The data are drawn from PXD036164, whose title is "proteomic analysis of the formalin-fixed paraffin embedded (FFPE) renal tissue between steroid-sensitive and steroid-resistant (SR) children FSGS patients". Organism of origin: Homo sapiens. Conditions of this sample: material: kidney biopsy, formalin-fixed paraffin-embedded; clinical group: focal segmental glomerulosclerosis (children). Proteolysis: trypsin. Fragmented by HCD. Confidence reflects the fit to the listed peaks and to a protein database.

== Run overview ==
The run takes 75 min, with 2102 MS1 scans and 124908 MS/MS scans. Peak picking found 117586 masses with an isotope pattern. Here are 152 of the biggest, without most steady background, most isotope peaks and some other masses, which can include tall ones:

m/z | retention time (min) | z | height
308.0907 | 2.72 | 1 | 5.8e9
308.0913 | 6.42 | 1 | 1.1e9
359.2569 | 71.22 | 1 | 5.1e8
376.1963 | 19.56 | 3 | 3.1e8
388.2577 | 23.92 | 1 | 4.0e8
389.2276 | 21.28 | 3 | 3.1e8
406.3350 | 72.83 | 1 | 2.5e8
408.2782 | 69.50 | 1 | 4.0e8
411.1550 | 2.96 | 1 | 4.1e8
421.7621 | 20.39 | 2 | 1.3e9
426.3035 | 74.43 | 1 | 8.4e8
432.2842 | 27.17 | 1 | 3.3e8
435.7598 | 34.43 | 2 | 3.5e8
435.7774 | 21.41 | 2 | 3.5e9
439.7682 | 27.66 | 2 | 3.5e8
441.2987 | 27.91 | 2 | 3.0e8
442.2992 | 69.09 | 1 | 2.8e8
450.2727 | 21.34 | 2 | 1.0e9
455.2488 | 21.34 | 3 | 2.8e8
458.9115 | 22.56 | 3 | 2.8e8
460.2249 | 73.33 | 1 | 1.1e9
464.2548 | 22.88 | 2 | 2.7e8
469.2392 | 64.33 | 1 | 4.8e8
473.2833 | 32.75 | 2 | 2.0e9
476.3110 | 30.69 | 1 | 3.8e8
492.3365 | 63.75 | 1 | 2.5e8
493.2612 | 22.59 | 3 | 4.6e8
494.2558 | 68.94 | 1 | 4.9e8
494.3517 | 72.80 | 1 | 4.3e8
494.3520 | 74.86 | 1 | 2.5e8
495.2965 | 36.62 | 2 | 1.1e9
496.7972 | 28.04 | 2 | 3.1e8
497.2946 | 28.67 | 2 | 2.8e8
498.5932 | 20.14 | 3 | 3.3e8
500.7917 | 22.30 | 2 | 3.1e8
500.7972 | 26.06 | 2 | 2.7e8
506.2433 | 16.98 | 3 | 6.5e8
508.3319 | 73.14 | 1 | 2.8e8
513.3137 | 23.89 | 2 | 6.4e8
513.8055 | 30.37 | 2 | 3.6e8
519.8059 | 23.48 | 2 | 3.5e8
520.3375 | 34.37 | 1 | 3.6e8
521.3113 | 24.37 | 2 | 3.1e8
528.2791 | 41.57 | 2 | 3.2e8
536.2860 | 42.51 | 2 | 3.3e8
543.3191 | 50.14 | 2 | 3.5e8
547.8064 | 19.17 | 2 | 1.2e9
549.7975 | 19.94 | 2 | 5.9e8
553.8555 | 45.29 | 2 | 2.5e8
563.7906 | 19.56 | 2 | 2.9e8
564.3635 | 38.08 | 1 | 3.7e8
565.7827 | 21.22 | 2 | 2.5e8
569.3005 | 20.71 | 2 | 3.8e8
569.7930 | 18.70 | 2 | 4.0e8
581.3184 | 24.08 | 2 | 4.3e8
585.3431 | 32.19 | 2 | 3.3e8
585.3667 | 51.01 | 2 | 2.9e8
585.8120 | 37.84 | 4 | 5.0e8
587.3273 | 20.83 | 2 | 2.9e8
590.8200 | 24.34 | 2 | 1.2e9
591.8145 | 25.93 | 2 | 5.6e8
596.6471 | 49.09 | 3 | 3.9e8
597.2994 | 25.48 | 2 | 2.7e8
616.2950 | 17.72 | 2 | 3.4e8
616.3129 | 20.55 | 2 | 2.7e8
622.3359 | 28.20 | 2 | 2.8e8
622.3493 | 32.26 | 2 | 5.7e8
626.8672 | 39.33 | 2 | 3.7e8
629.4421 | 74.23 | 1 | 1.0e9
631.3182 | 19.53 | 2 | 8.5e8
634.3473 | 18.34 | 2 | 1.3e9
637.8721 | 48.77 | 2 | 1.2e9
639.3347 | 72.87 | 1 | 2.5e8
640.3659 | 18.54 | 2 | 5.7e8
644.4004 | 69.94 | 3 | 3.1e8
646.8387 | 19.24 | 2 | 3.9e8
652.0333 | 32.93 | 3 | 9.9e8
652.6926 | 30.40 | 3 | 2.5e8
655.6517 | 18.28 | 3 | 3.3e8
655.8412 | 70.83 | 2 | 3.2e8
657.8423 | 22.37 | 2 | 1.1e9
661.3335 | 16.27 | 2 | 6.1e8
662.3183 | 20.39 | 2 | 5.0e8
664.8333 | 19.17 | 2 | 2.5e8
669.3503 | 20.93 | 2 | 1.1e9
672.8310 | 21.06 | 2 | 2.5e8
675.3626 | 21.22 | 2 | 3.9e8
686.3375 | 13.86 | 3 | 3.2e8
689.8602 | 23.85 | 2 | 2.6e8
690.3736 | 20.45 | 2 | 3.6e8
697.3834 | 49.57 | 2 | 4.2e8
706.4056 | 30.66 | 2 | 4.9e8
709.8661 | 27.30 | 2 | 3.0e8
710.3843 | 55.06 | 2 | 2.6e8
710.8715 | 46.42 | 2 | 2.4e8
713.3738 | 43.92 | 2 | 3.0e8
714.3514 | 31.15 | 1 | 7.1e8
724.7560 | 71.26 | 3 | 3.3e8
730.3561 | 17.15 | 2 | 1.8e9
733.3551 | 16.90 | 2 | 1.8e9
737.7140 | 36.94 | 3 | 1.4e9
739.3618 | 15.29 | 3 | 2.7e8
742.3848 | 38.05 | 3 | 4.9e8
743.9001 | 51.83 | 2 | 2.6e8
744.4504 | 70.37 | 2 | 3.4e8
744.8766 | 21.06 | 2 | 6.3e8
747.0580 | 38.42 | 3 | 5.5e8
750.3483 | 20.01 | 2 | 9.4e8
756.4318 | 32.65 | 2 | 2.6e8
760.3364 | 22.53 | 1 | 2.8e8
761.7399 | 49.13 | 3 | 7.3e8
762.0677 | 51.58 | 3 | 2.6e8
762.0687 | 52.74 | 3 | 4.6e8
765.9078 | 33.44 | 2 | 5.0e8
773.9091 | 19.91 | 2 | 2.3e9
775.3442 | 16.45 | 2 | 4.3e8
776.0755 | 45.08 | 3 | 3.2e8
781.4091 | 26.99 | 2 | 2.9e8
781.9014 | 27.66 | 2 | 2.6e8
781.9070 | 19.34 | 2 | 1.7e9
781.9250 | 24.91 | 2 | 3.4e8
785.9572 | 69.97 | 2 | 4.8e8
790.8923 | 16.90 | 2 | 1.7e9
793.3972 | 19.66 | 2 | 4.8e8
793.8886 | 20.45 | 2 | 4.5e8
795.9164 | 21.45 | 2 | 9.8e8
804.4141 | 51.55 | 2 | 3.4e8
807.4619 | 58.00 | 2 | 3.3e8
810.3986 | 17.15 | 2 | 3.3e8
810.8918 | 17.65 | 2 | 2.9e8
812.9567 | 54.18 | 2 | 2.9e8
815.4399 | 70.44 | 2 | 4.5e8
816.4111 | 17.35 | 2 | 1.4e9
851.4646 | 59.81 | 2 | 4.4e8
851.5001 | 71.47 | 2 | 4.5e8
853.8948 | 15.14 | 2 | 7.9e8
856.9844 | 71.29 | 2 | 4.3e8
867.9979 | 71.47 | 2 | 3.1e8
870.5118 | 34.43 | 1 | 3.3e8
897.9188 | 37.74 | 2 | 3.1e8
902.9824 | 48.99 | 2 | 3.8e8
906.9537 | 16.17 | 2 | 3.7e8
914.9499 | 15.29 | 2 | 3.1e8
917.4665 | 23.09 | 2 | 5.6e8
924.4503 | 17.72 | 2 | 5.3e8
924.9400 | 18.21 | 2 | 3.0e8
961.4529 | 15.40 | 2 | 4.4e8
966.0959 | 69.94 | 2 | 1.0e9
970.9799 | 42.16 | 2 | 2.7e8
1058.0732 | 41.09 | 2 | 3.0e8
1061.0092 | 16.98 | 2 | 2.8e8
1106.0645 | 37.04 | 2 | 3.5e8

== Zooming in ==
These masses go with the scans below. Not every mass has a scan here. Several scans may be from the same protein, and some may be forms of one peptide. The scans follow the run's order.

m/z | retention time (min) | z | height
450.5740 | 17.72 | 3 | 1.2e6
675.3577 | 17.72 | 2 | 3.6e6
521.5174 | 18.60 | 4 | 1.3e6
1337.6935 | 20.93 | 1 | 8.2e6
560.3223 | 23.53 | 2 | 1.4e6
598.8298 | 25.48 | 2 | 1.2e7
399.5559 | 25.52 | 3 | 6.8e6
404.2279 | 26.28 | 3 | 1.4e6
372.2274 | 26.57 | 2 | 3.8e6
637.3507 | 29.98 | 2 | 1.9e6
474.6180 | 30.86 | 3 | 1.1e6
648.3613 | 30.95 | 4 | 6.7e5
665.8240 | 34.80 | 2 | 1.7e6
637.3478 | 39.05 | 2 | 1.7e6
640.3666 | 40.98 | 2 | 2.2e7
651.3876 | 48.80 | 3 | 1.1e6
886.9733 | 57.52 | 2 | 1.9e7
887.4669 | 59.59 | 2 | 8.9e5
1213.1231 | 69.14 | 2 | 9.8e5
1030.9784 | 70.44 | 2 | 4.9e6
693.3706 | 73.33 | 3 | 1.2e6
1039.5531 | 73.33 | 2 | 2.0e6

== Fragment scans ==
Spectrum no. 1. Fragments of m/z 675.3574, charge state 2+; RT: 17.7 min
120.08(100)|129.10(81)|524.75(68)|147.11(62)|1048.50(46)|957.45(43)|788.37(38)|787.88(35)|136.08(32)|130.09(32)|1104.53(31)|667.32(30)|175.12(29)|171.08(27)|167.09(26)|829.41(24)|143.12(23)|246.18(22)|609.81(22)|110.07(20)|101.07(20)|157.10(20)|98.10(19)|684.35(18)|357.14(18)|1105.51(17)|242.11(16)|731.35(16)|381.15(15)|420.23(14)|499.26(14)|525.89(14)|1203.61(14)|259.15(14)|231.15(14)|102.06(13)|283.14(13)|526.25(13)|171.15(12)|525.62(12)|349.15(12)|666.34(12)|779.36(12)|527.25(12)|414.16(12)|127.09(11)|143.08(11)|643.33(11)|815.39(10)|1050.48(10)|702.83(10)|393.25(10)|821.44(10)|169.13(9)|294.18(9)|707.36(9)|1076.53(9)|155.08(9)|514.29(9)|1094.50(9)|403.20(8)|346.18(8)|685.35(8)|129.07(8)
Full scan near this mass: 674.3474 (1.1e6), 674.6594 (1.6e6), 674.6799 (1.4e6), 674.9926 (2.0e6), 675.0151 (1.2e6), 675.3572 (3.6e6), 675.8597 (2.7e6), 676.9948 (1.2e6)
Top hit: K(me)LEEEGEQFVK (prob. 0.85) / another sequence or form (prob. 0.15)
Protein: Sterol carrier protein 2 (SCP2, P22307)
Explained peaks: 101.07 (imm Q); 102.06 (imm E); 120.08 (imm F); 129.10 (y1-H2O); 130.09 (y1-NH3); 147.11 (y1); 246.18 (y2); 393.25 (y3); 514.29 (b4); 643.33 (b5); 666.34 (precursor-H2O^2); 707.36 (y6); 829.41 (b7); 957.45 (b8); 1076.53 (a9); 1094.50 (y9); 1104.53 (b9); 1203.61 (b10)

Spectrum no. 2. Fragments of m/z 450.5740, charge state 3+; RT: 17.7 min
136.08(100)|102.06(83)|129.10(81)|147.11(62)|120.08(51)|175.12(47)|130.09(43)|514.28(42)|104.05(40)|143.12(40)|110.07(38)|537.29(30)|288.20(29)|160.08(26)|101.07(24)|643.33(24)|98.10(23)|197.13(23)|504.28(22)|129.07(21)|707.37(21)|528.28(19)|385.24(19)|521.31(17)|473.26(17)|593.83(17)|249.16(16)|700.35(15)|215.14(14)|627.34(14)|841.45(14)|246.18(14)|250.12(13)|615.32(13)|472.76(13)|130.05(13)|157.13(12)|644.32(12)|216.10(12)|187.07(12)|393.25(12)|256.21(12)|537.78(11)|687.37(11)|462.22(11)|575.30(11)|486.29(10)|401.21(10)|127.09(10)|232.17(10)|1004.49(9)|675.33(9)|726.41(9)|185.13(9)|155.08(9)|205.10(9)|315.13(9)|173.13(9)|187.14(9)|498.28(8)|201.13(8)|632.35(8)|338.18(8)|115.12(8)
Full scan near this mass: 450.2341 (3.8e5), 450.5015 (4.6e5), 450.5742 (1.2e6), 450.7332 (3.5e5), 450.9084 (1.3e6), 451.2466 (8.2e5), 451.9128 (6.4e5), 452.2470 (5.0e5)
Same neutral mass as scan 1, at another charge and at about the same time. Recurring here: scan 1's b4, b5, y1, y2, y3 and y6.
Top hit: K(me)LEEEGEQFVK (prob. 0.90)
Protein: Sterol carrier protein 2 (SCP2, P22307)
Explained peaks: 101.07 (imm Q); 102.06 (imm E); 115.12 (a1); 120.08 (imm F); 129.10 (y1-H2O); 130.09 (y1-NH3); 147.11 (y1); 197.13 (y3^2); 246.18 (y2); 256.21 (b2); 315.13 (GEQ internal); 385.24 (b3); 393.25 (y3); 486.29 (a4); 504.28 (y4-NH3); 514.28 (b4); 521.31 (y4); 632.35 (y5-H2O); 643.33 (b5); 700.35 (b6); 707.37 (y6)

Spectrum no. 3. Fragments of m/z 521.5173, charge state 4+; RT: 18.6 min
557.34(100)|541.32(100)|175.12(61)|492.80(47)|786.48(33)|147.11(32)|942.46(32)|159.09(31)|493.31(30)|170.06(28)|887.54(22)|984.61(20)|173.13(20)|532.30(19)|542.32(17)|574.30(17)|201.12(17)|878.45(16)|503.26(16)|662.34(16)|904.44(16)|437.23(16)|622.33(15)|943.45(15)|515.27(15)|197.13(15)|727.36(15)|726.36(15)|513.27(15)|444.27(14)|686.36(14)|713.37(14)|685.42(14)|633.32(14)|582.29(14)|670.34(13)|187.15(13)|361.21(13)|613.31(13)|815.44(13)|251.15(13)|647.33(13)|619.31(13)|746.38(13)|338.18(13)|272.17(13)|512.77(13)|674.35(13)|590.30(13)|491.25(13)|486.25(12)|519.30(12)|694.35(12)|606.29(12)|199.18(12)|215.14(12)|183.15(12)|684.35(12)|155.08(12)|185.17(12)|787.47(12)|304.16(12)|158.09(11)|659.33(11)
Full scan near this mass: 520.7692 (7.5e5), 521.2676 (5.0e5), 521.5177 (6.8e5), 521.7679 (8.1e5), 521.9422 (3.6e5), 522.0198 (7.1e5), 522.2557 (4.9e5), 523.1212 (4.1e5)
Top hit: WLHSM(ox)TDDPPTTKPLTAR (prob. 0.90)
Protein: NADH dehydrogenase [ubiquinone] 1 alpha subcomplex subunit 12 (NDUFA12, Q9UI09)
Explained peaks: 158.09 (y1-NH3); 159.09 (imm W); 175.12 (y1); 272.17 (a2); 338.18 (LHS internal); 361.21 (y10^3); 437.23 (b3); 444.27 (y8^2); 492.80 (y9^2); 541.32 (y10^2); 557.34 (y5); 786.48 (y7); 887.54 (y8)

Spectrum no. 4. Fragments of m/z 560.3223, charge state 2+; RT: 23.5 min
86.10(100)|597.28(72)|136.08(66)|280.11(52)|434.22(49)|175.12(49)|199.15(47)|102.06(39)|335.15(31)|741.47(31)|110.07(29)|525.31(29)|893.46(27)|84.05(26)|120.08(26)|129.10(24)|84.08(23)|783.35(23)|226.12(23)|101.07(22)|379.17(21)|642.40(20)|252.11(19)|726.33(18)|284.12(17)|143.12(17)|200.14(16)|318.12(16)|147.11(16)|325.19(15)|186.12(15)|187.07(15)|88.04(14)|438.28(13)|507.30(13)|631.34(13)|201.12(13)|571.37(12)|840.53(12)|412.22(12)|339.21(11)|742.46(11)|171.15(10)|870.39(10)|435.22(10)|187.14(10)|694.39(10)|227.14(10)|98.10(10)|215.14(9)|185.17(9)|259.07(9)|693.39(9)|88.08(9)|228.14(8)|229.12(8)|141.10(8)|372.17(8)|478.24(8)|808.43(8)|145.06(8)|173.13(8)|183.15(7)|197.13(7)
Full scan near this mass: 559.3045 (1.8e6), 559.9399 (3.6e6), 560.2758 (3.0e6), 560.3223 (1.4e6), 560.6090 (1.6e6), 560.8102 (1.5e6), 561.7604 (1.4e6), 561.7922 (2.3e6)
Top hit: (fo)-GGHVVAPVLSR (prob. 0.75) / another sequence or form (prob. 0.25)
Protein: Glutathione hydrolase 5 proenzyme (GGT5, P36269), if the peptide is right
Explained peaks: 86.10 (imm L/I); 110.07 (imm H); 175.12 (y1); 252.11 (a3); 280.11 (b3); 379.17 (b4); 478.24 (b5); 571.37 (y5); 642.40 (y6); 741.47 (y7); 840.53 (y8)

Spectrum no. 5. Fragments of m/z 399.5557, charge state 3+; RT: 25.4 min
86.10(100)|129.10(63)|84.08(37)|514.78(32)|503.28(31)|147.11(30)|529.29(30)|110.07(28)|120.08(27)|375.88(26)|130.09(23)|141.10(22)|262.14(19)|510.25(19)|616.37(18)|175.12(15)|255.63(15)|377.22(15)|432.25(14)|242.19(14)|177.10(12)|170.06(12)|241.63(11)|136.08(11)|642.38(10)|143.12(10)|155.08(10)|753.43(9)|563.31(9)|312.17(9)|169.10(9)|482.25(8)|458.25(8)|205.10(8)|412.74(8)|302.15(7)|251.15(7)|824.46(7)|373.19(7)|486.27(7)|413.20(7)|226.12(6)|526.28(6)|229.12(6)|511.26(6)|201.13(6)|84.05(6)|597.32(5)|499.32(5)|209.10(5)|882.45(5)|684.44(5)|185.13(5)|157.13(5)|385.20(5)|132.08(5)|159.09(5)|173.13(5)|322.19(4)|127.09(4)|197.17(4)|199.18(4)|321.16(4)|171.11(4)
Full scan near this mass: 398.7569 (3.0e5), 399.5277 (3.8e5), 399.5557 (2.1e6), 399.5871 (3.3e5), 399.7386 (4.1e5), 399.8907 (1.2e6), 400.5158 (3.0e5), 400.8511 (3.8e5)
Top hit: APGFAHLAGLDK (prob. 0.99)
Protein: NADH dehydrogenase [ubiquinone] iron-sulfur protein 2, mitochondrial (NDUFS2, O75306)
Explained peaks: 84.08 (imm K-NH3); 86.10 (imm L/I); 110.07 (imm H); 120.08 (imm F); 127.09 (PG-CO internal); 129.10 (y1-H2O); 130.09 (y1-NH3); 141.10 (a2); 143.12 (GL-CO internal); 147.11 (y1); 155.08 (PG internal); 157.13 (LA-CO internal); 169.10 (b2); 171.11 (GL internal); 177.10 (GF-CO internal); 185.13 (LA internal); 201.13 (LD-CO internal); 205.10 (GF internal); 209.10 (AH internal); 226.12 (b3); 229.12 (LD internal); 251.15 (HL internal); 262.14 (y2); 302.15 (PGF internal); 322.19 (AHL internal); 373.19 (b4); 375.88 (y11^3); 377.22 (y7^2); 412.74 (y8^2); 432.25 (y4); 486.27 (y9^2); 503.28 (y5); 510.25 (PGFAH internal); 514.78 (y10^2); 563.31 (y11^2); 616.37 (y6); 753.43 (y7); 824.46 (y8)

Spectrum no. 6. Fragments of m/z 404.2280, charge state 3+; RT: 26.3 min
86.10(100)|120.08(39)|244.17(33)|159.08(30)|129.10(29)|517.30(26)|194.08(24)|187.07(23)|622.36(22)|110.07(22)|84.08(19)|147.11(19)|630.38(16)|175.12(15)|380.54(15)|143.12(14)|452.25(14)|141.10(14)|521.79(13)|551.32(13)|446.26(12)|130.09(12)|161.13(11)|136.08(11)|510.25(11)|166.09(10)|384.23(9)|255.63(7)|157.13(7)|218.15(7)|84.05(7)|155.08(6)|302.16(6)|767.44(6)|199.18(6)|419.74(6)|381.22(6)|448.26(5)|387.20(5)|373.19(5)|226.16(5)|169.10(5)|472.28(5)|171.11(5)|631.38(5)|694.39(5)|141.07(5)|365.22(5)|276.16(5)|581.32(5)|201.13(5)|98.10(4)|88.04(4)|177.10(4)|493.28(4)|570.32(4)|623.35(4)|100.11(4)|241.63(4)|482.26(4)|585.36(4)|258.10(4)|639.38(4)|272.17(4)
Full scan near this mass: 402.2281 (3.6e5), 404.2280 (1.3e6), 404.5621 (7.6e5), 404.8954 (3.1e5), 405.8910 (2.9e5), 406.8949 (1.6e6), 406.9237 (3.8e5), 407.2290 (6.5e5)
Top hit: no confident match

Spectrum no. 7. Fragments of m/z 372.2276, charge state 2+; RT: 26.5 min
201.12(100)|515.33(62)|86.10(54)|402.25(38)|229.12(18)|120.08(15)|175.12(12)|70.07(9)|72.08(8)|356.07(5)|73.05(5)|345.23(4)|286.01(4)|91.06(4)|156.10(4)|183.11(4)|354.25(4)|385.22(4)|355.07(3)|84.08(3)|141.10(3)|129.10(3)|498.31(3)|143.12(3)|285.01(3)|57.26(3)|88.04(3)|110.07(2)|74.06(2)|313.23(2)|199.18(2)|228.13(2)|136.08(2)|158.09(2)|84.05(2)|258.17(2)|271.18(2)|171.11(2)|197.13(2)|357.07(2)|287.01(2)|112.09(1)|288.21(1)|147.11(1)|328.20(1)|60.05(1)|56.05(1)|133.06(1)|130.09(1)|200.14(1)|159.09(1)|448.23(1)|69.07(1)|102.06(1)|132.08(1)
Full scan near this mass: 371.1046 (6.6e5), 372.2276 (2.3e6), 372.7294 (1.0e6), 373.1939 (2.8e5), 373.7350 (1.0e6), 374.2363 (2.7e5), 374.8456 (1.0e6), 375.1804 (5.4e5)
Top hit: DILGGIR (prob. 0.70) / DILGGLR (prob. 0.10) / another sequence or form (prob. 0.20)
Protein: GMP reductase 2 (GMPR2, Q9P2T1) (or a close relative), if the peptide is right
Explained peaks for the leading candidate: 86.10 (imm L/I); 88.04 (a1); 112.09 (imm R-NH3); 143.12 (LG-CO internal); 158.09 (y1-NH3); 171.11 (LG internal); 175.12 (y1); 201.12 (a2); 228.13 (LGG internal); 229.12 (b2); 258.17 (y5^2); 271.18 (y2-NH3); 288.21 (y2); 328.20 (y3-NH3); 345.23 (y3); 385.22 (y4-NH3); 402.25 (y4); 498.31 (y5-NH3); 515.33 (y5)

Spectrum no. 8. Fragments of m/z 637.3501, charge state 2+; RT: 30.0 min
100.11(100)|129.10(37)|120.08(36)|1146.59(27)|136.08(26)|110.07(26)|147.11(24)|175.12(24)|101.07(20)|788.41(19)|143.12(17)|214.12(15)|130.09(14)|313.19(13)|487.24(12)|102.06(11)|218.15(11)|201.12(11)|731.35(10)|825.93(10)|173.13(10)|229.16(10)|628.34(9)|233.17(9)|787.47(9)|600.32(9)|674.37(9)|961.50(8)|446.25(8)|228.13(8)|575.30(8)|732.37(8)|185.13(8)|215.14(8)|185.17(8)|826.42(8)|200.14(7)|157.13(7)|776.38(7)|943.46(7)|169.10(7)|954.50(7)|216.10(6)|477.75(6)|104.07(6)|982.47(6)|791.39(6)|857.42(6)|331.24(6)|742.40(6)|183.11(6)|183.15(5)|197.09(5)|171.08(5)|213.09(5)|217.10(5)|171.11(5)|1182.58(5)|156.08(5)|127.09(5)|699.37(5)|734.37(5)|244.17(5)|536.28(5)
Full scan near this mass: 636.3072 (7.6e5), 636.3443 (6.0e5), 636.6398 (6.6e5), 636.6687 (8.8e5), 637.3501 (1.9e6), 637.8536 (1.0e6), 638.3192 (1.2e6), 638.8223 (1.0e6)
Top hit: (cam)-LGQMLVEDIAK (prob. 0.80) / LGQM(cam)LVEDIAK (prob. 0.10) / another sequence or form (prob. 0.10)
Protein: Glutathione hydrolase 5 proenzyme (GGT5, P36269)
Explained peaks for the leading candidate: 101.07 (imm Q); 102.06 (imm E); 129.10 (y1-H2O); 130.09 (y1-NH3); 143.12 (a1); 147.11 (y1); 171.11 (b1); 200.14 (a2); 201.12 (y2-NH3); 218.15 (y2); 228.13 (b2); 331.24 (y3); 446.25 (y4); 487.24 (b4); 575.30 (y5); 600.32 (b5); 628.34 (precursor-H2O^2); 674.37 (y6); 787.47 (y7); 943.46 (b8)

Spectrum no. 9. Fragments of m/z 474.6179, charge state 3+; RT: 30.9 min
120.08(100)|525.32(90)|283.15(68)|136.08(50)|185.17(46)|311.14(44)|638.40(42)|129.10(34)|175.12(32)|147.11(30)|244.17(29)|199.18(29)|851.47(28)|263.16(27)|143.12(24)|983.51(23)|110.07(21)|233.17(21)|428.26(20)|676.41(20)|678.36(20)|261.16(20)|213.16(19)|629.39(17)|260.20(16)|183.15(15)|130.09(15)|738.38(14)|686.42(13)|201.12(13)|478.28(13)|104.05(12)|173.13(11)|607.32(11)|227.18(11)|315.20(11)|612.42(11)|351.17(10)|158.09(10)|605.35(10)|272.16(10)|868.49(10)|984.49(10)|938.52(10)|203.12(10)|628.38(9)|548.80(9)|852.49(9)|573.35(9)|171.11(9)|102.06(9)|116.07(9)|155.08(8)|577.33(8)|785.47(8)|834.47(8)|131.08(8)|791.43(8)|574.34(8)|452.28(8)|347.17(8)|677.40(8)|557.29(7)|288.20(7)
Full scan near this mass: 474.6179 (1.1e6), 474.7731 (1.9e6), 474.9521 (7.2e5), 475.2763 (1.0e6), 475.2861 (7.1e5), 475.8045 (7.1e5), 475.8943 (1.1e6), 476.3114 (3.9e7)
Top hit: IVLLDSSLEYK(me)K (prob. 0.70) / another sequence or form (prob. 0.30)
Protein: T-complex protein 1 subunit gamma (CCT3, P49368), if the peptide is right
Explained peaks: 102.06 (imm E); 129.10 (y1-H2O); 130.09 (y1-NH3); 136.08 (imm Y); 147.11 (y1); 185.17 (a2); 213.16 (b2); 452.28 (y3); 548.80 (y9^2); 605.35 (y10^2); 676.41 (y5-H2O); 677.40 (y5-NH3); 851.47 (y7-NH3); 868.49 (y7); 983.51 (y8)

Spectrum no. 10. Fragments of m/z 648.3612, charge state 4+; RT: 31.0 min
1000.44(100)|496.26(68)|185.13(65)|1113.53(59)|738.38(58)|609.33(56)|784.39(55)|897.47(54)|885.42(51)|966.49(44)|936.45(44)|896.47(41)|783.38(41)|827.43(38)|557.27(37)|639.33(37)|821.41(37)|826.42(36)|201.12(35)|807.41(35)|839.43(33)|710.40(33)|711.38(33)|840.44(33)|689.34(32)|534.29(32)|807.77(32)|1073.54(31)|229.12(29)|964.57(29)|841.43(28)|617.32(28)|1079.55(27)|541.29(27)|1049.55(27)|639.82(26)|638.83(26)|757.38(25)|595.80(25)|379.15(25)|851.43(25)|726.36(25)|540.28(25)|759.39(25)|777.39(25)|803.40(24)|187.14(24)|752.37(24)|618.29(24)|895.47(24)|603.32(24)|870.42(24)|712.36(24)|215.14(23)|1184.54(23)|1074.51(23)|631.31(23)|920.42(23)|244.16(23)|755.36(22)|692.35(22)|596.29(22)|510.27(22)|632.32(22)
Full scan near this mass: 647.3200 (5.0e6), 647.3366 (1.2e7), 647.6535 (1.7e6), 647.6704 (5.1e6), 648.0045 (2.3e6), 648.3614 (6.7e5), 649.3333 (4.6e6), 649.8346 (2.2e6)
Top hit: VEALEPEVSLPAALPSDPRLHPPR (prob. 0.45) / another sequence or form (prob. 0.55)
Protein: Immediate early response gene 2 protein (IER2, Q9BTL4), if the peptide is right
Explained peaks: 201.12 (a2); 229.12 (b2); 639.33 (b6); 1049.55 (b10-H2O)
Another precursor seems to contribute: LALDM(ox)EISAYR (2+, m/z 649.33): 185.13 (b2); 609.33 (y5); 738.38 (y6); 1000.44 (y8); 1113.53 (y9)

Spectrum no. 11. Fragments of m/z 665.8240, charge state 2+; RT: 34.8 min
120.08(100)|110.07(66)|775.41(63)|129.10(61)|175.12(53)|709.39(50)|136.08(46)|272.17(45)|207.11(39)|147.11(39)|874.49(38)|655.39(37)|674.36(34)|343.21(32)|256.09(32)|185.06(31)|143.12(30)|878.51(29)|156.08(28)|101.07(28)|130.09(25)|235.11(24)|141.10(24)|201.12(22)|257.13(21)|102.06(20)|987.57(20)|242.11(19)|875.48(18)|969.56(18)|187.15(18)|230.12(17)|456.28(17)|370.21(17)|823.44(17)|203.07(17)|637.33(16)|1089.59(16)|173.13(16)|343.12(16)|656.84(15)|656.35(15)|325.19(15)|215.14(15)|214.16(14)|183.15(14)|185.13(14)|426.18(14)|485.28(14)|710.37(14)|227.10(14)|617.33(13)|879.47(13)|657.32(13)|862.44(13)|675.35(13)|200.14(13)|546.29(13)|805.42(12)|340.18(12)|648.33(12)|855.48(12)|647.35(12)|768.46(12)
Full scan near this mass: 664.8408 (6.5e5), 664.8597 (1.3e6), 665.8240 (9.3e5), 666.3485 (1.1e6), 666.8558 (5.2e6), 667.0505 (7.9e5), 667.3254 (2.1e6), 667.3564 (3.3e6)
Top hit: DSASFNPELLTH (prob. 0.99)
Protein: Peroxisomal acyl-coenzyme A oxidase 1 (ACOX1, Q15067)
Explained peaks: 102.06 (imm E); 110.07 (imm H); 120.08 (imm F); 156.08 (y1); 185.06 (b2-H2O); 203.07 (b2); 256.09 (b3-H2O); 257.13 (y2); 343.12 (b4-H2O); 370.21 (y3); 657.32 (precursor-NH3^2); 709.39 (y6); 805.42 (y7-H2O); 823.44 (y7)

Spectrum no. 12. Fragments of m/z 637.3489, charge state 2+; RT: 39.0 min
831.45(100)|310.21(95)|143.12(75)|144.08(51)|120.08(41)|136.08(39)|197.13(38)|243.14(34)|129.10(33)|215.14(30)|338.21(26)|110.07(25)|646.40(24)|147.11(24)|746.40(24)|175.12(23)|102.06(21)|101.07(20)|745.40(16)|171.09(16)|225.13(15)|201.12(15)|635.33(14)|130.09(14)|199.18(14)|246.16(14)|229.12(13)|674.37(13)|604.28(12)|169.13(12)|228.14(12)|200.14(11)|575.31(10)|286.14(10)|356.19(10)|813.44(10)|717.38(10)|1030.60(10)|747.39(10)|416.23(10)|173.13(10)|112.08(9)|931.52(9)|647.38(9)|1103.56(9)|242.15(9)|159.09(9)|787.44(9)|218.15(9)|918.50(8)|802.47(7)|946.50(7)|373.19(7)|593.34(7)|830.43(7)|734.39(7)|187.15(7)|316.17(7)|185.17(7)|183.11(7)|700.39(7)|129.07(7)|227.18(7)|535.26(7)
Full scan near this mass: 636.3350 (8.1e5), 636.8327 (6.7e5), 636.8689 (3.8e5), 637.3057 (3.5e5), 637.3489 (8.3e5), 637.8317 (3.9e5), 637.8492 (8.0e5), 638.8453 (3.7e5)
Top hit: (cam)-LGQMLVEDIAK (prob. 0.70) / another sequence or form (prob. 0.30)
Protein: Glutathione hydrolase 5 proenzyme (GGT5, P36269), if the peptide is right
Explained peaks: 101.07 (imm Q); 102.06 (imm E); 129.10 (y1-H2O); 130.09 (y1-NH3); 143.12 (a1); 147.11 (y1); 200.14 (a2); 201.12 (y2-NH3); 218.15 (y2); 228.14 (b2); 356.19 (b3); 575.31 (y5); 674.37 (y6); 787.44 (y7); 918.50 (y8); 1103.56 (y10)

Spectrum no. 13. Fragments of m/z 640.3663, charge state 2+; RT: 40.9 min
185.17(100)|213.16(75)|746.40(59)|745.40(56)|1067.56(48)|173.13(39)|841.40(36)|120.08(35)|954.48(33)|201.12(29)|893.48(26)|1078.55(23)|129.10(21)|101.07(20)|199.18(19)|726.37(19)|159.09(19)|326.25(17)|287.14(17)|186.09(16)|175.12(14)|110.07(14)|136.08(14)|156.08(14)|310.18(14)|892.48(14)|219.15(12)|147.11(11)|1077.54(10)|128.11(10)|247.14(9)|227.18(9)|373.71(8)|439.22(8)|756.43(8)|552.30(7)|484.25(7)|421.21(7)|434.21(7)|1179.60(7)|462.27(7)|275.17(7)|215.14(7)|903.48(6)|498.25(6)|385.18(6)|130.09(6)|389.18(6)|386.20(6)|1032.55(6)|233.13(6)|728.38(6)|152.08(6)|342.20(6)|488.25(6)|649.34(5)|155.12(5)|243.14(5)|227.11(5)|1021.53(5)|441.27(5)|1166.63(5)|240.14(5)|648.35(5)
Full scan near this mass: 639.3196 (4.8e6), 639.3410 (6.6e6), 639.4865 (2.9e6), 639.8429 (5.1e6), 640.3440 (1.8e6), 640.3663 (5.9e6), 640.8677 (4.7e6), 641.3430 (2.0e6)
Top hit: IVLLDSSLEYK (prob. 0.99)
Protein: T-complex protein 1 subunit gamma (CCT3, P49368)
Explained peaks: 129.10 (y1-H2O); 130.09 (y1-NH3); 136.08 (imm Y); 147.11 (y1); 185.17 (a2); 213.16 (b2); 310.18 (y2); 326.25 (b3); 421.21 (y3-H2O); 439.22 (y3); 441.27 (VLLD internal); 552.30 (y4); 726.37 (y6); 841.40 (y7); 954.48 (y8); 1067.56 (y9); 1166.63 (y10)
Another precursor seems to contribute: VTGQFPWSSLR (2+, m/z 639.34): 175.12 (y1); 201.12 (b2); 386.20 (b4); 462.27 (y4); 648.35 (y5); 745.40 (y6); 892.48 (y7)

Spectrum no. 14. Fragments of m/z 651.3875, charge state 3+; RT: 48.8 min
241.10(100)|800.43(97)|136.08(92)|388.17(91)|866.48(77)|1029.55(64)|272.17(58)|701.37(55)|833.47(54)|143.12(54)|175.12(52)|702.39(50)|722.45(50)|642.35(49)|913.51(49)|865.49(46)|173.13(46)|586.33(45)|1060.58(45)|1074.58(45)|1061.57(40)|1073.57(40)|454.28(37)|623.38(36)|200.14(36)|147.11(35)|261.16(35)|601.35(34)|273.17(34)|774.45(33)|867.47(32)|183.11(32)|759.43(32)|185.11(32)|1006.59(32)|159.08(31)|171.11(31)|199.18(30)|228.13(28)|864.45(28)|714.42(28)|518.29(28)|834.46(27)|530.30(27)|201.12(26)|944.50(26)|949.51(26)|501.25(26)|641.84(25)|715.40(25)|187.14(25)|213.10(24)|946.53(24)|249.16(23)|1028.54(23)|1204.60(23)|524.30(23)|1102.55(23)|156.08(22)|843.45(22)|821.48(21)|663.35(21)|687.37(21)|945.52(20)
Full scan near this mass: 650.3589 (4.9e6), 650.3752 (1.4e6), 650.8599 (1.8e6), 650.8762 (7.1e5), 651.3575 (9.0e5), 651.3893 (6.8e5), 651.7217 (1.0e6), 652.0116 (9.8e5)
Top hit: VALQHNLGIGGAVVVTLYK (prob. 0.99)
Protein: Sterol carrier protein 2 (SCP2, P22307)
Explained peaks: 136.08 (imm Y); 143.12 (a2); 147.11 (y1); 171.11 (b2); 524.30 (y4); 623.38 (y5); 663.35 (b6); 722.45 (y6); 833.47 (b8); 1006.59 (y10); 1060.58 (b11)

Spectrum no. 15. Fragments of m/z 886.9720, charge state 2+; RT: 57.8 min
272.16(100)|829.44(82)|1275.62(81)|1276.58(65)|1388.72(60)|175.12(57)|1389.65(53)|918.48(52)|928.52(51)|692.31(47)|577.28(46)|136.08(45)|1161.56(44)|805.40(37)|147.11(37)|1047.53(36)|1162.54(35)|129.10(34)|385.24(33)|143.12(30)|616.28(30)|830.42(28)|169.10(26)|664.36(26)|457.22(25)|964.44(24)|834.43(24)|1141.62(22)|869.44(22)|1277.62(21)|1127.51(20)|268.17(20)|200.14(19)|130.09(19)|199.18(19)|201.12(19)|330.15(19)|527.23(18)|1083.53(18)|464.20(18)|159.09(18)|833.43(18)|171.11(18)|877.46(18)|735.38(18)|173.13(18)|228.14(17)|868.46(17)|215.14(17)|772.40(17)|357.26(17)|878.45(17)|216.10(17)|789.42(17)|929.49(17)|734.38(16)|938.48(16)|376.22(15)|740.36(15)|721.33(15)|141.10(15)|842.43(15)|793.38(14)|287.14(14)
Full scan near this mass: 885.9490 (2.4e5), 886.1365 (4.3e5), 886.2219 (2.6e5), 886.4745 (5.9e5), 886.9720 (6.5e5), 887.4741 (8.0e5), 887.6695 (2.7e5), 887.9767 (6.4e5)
Top hit: TGIILNNELLDLC(cam)ER (prob. 0.99)
Protein: Glutathione hydrolase 5 proenzyme (GGT5, P36269)
Explained peaks: 175.12 (y1); 272.16 (b3); 287.14 (y2-NH3); 385.24 (b4); 464.20 (y3); 577.28 (y4); 692.31 (y5); 805.40 (y6); 878.45 (precursor-NH3^2); 918.48 (y7); 1047.53 (y8); 1161.56 (y9); 1275.62 (y10)

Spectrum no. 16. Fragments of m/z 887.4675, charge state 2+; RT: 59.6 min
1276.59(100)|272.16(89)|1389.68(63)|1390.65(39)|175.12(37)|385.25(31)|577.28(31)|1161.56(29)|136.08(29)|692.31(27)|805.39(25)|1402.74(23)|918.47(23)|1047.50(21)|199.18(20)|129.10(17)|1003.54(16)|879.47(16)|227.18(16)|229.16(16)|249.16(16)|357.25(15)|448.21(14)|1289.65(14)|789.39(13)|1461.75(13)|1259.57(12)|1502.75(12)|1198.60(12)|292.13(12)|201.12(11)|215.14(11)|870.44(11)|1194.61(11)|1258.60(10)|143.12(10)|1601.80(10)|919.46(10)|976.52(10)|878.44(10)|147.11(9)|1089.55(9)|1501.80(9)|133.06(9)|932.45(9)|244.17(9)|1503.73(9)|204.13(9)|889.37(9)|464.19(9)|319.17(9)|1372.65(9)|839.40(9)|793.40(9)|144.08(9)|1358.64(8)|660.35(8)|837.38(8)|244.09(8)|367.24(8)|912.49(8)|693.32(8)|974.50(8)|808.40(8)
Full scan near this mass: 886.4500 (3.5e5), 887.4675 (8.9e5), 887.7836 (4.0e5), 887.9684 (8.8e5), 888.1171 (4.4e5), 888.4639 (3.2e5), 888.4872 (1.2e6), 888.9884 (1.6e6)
Compared with scan 15, this peptide measures about 0.99 Da heavier. Shared peaks include that scan's b4, y1, y3, y4, y5, y6, y7 and y9. Shifted by that mass: that scan's y10 to 1276.59.
Top hit: TGIILN(deam)NELLDLC(cam)ER (prob. 0.98)
Protein: Glutathione hydrolase 5 proenzyme (GGT5, P36269)
Explained peaks: 175.12 (y1); 199.18 (II-CO internal); 227.18 (II internal); 244.09 (NE internal); 244.17 (a3); 272.16 (b3); 357.25 (a4); 367.24 (b4-H2O); 385.25 (b4); 464.19 (y3); 577.28 (y4); 692.31 (y5); 805.39 (y6); 839.40 (b8-NH3); 878.44 (precursor-H2O^2); 918.47 (y7); 1047.50 (y8); 1161.56 (y9); 1258.60 (y10-H2O); 1259.57 (y10-NH3); 1276.59 (y10); 1372.65 (y11-NH3); 1389.68 (y11); 1502.75 (y12)

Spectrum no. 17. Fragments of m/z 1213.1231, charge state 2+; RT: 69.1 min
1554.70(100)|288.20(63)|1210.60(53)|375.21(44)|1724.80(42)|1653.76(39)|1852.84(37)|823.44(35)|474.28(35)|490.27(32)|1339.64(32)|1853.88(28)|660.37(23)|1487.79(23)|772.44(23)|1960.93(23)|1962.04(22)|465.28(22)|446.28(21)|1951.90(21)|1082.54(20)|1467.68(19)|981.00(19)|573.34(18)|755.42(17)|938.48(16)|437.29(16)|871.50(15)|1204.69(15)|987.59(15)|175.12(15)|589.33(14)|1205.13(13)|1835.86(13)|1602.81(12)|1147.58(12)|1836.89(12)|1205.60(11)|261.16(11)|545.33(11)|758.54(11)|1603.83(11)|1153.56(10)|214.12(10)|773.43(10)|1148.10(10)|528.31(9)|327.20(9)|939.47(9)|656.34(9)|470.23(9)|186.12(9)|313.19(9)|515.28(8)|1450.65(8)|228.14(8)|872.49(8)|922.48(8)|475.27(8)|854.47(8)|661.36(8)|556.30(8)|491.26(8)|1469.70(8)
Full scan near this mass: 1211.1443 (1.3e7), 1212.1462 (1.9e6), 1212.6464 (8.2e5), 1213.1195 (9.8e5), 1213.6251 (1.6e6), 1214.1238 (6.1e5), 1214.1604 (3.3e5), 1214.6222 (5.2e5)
Top hit: FLNVVQAVSQEGAC(cam)VYAVSDLR (prob. 0.99)
Protein: Glutathione hydrolase 5 proenzyme (GGT5, P36269)
Explained peaks: 175.12 (y1); 186.12 (NV-CO internal); 214.12 (NV internal); 228.14 (LN internal); 261.16 (b2); 288.20 (y2); 313.19 (NVV internal); 327.20 (LNV internal); 375.21 (b3); 446.28 (a4); 474.28 (b4); 490.27 (y4); 556.30 (b5-NH3); 573.34 (b5); 589.33 (y5); 660.37 (y6); 755.42 (b7-NH3); 772.44 (b7); 823.44 (y7); 854.47 (b8-NH3); 871.50 (b8); 1082.54 (y9); 1153.56 (y10); 1210.60 (y11); 1339.64 (y12); 1450.65 (y13-NH3); 1467.68 (y13); 1554.70 (y14); 1602.81 (b15); 1653.76 (y15); 1724.80 (y16); 1835.86 (y17-NH3); 1836.89 (b17)

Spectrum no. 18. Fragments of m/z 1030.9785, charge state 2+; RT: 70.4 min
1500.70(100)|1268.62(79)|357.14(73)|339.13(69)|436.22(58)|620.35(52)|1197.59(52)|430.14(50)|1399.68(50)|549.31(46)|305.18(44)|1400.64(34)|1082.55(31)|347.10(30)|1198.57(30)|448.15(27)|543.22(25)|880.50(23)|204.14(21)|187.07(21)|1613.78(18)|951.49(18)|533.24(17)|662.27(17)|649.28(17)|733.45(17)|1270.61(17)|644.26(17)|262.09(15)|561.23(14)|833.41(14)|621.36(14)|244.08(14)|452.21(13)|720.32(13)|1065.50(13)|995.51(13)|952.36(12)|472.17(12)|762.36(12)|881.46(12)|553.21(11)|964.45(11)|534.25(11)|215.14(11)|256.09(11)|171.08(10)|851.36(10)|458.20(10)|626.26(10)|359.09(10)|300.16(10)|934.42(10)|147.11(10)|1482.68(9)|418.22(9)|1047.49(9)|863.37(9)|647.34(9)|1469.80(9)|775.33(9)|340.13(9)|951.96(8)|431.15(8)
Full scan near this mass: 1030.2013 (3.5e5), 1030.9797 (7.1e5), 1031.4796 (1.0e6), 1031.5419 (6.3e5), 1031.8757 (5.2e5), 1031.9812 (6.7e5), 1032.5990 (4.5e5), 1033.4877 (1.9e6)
Top hit: ADC(cam)TITMADSDFLALMTGK (prob. 0.99)
Protein: Sterol carrier protein 2 (SCP2, P22307)
Explained peaks: 147.11 (y1); 187.07 (b2); 204.14 (y2); 215.14 (TI internal); 244.08 (C(cam)T-H2O internal); 262.09 (C(cam)T internal); 305.18 (y3); 347.10 (b3); 418.22 (y4-H2O); 430.14 (b4-H2O); 436.22 (y4); 448.15 (b4); 533.24 (a5); 543.22 (b5-H2O); 549.31 (y5); 561.23 (b5); 620.35 (y6); 644.26 (b6-H2O); 662.27 (b6); 880.50 (y8); 995.51 (y9); 1082.55 (y10); 1197.59 (y11); 1268.62 (y12); 1399.68 (y13); 1482.68 (y14-H2O); 1500.70 (y14); 1613.78 (y15)

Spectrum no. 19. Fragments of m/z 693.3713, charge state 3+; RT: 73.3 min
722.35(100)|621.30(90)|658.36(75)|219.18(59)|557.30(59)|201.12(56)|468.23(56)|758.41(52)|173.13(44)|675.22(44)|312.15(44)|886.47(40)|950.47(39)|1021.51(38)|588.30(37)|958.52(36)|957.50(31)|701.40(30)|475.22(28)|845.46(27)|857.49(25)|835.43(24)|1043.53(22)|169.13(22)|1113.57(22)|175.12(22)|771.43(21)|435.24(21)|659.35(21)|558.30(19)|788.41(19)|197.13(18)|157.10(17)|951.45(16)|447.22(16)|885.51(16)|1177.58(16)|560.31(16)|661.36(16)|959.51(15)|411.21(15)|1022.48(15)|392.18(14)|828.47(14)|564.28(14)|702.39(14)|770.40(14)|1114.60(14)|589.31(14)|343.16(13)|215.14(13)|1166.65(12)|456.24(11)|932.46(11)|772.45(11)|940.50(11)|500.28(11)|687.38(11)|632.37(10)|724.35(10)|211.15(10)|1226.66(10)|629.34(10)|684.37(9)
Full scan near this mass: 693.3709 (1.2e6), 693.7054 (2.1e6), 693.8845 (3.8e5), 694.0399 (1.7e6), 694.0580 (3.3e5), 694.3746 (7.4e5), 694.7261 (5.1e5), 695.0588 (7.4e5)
Top hit: VTPVDYLLGVADLTGELM(ox)R (prob. 0.99)
Protein: Translin-associated protein X (TSNAX, Q99598)
Explained peaks: 173.13 (a2); 175.12 (y1); 201.12 (b2); 312.15 (PVD internal); 343.16 (GVAD internal); 392.18 (DYL internal); 435.24 (y3); 475.22 (PVDY internal); 500.28 (y4-CH4SO); 557.30 (y5-CH4SO); 564.28 (y4); 588.30 (PVDYL internal); 621.30 (y5); 658.36 (y6-CH4SO); 687.38 (precursor-H2O^3); 702.39 (y13^2); 722.35 (y6); 788.41 (b7); 835.43 (y7); 886.47 (y8-CH4SO); 932.46 (y8-H2O); 950.47 (y8); 957.50 (y9-CH4SO); 958.52 (b9); 1021.51 (y9); 1177.58 (y11)

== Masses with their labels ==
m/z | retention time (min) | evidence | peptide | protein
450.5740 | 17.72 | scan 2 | K(me)LEEEGEQFVK | SCP2
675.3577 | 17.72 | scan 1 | K(me)LEEEGEQFVK | SCP2
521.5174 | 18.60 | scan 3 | WLHSM(ox)TDDPPTTKPLTAR | NDUFA12
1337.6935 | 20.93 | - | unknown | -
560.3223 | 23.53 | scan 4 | (fo)-GGHVVAPVLSR (uncertain) | GGT5, if the peptide is right
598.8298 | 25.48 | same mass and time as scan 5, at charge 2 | APGFAHLAGLDK | NDUFS2
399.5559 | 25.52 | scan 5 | APGFAHLAGLDK | NDUFS2
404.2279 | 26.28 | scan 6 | unknown | -
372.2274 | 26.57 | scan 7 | DILGGIR (uncertain) | GMPR2 (or a close relative), if the peptide is right
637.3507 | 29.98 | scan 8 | (cam)-LGQMLVEDIAK (site uncertain) | GGT5
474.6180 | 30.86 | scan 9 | IVLLDSSLEYK(me)K (uncertain) | CCT3, if the peptide is right
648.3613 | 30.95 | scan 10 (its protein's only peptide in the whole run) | VEALEPEVSLPAALPSDPRLHPPR (only a guess) | IER2, if the peptide is right (rests on one peptide)
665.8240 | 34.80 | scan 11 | DSASFNPELLTH | ACOX1
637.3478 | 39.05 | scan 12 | (cam)-LGQMLVEDIAK (uncertain) | GGT5, if the peptide is right
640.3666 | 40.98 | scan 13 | IVLLDSSLEYK | CCT3
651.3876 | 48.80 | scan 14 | VALQHNLGIGGAVVVTLYK | SCP2
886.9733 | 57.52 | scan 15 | TGIILNNELLDLC(cam)ER | GGT5
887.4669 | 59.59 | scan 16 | TGIILN(deam)NELLDLC(cam)ER | GGT5
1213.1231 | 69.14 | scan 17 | FLNVVQAVSQEGAC(cam)VYAVSDLR | GGT5
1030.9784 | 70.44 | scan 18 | ADC(cam)TITMADSDFLALMTGK | SCP2
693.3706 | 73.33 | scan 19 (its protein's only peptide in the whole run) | VTPVDYLLGVADLTGELM(ox)R | TSNAX (rests on one peptide)
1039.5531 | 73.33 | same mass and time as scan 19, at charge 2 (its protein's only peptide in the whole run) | VTPVDYLLGVADLTGELM(ox)R | TSNAX (rests on one peptide)

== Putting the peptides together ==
- Scans 1, 2, 14 and 18: 3 peptides of Sterol carrier protein 2 (SCP2, P22307). These scans cover residues 386-404, 443-453 and 493-511 of its 547 residues.
- Scans 8, 15, 16 and 17: 3 peptides of Glutathione hydrolase 5 proenzyme (GGT5, P36269). These scans cover residues 240-250, 420-434 and 557-578 of its 586 residues. Scans 4 and 12 may belong here too.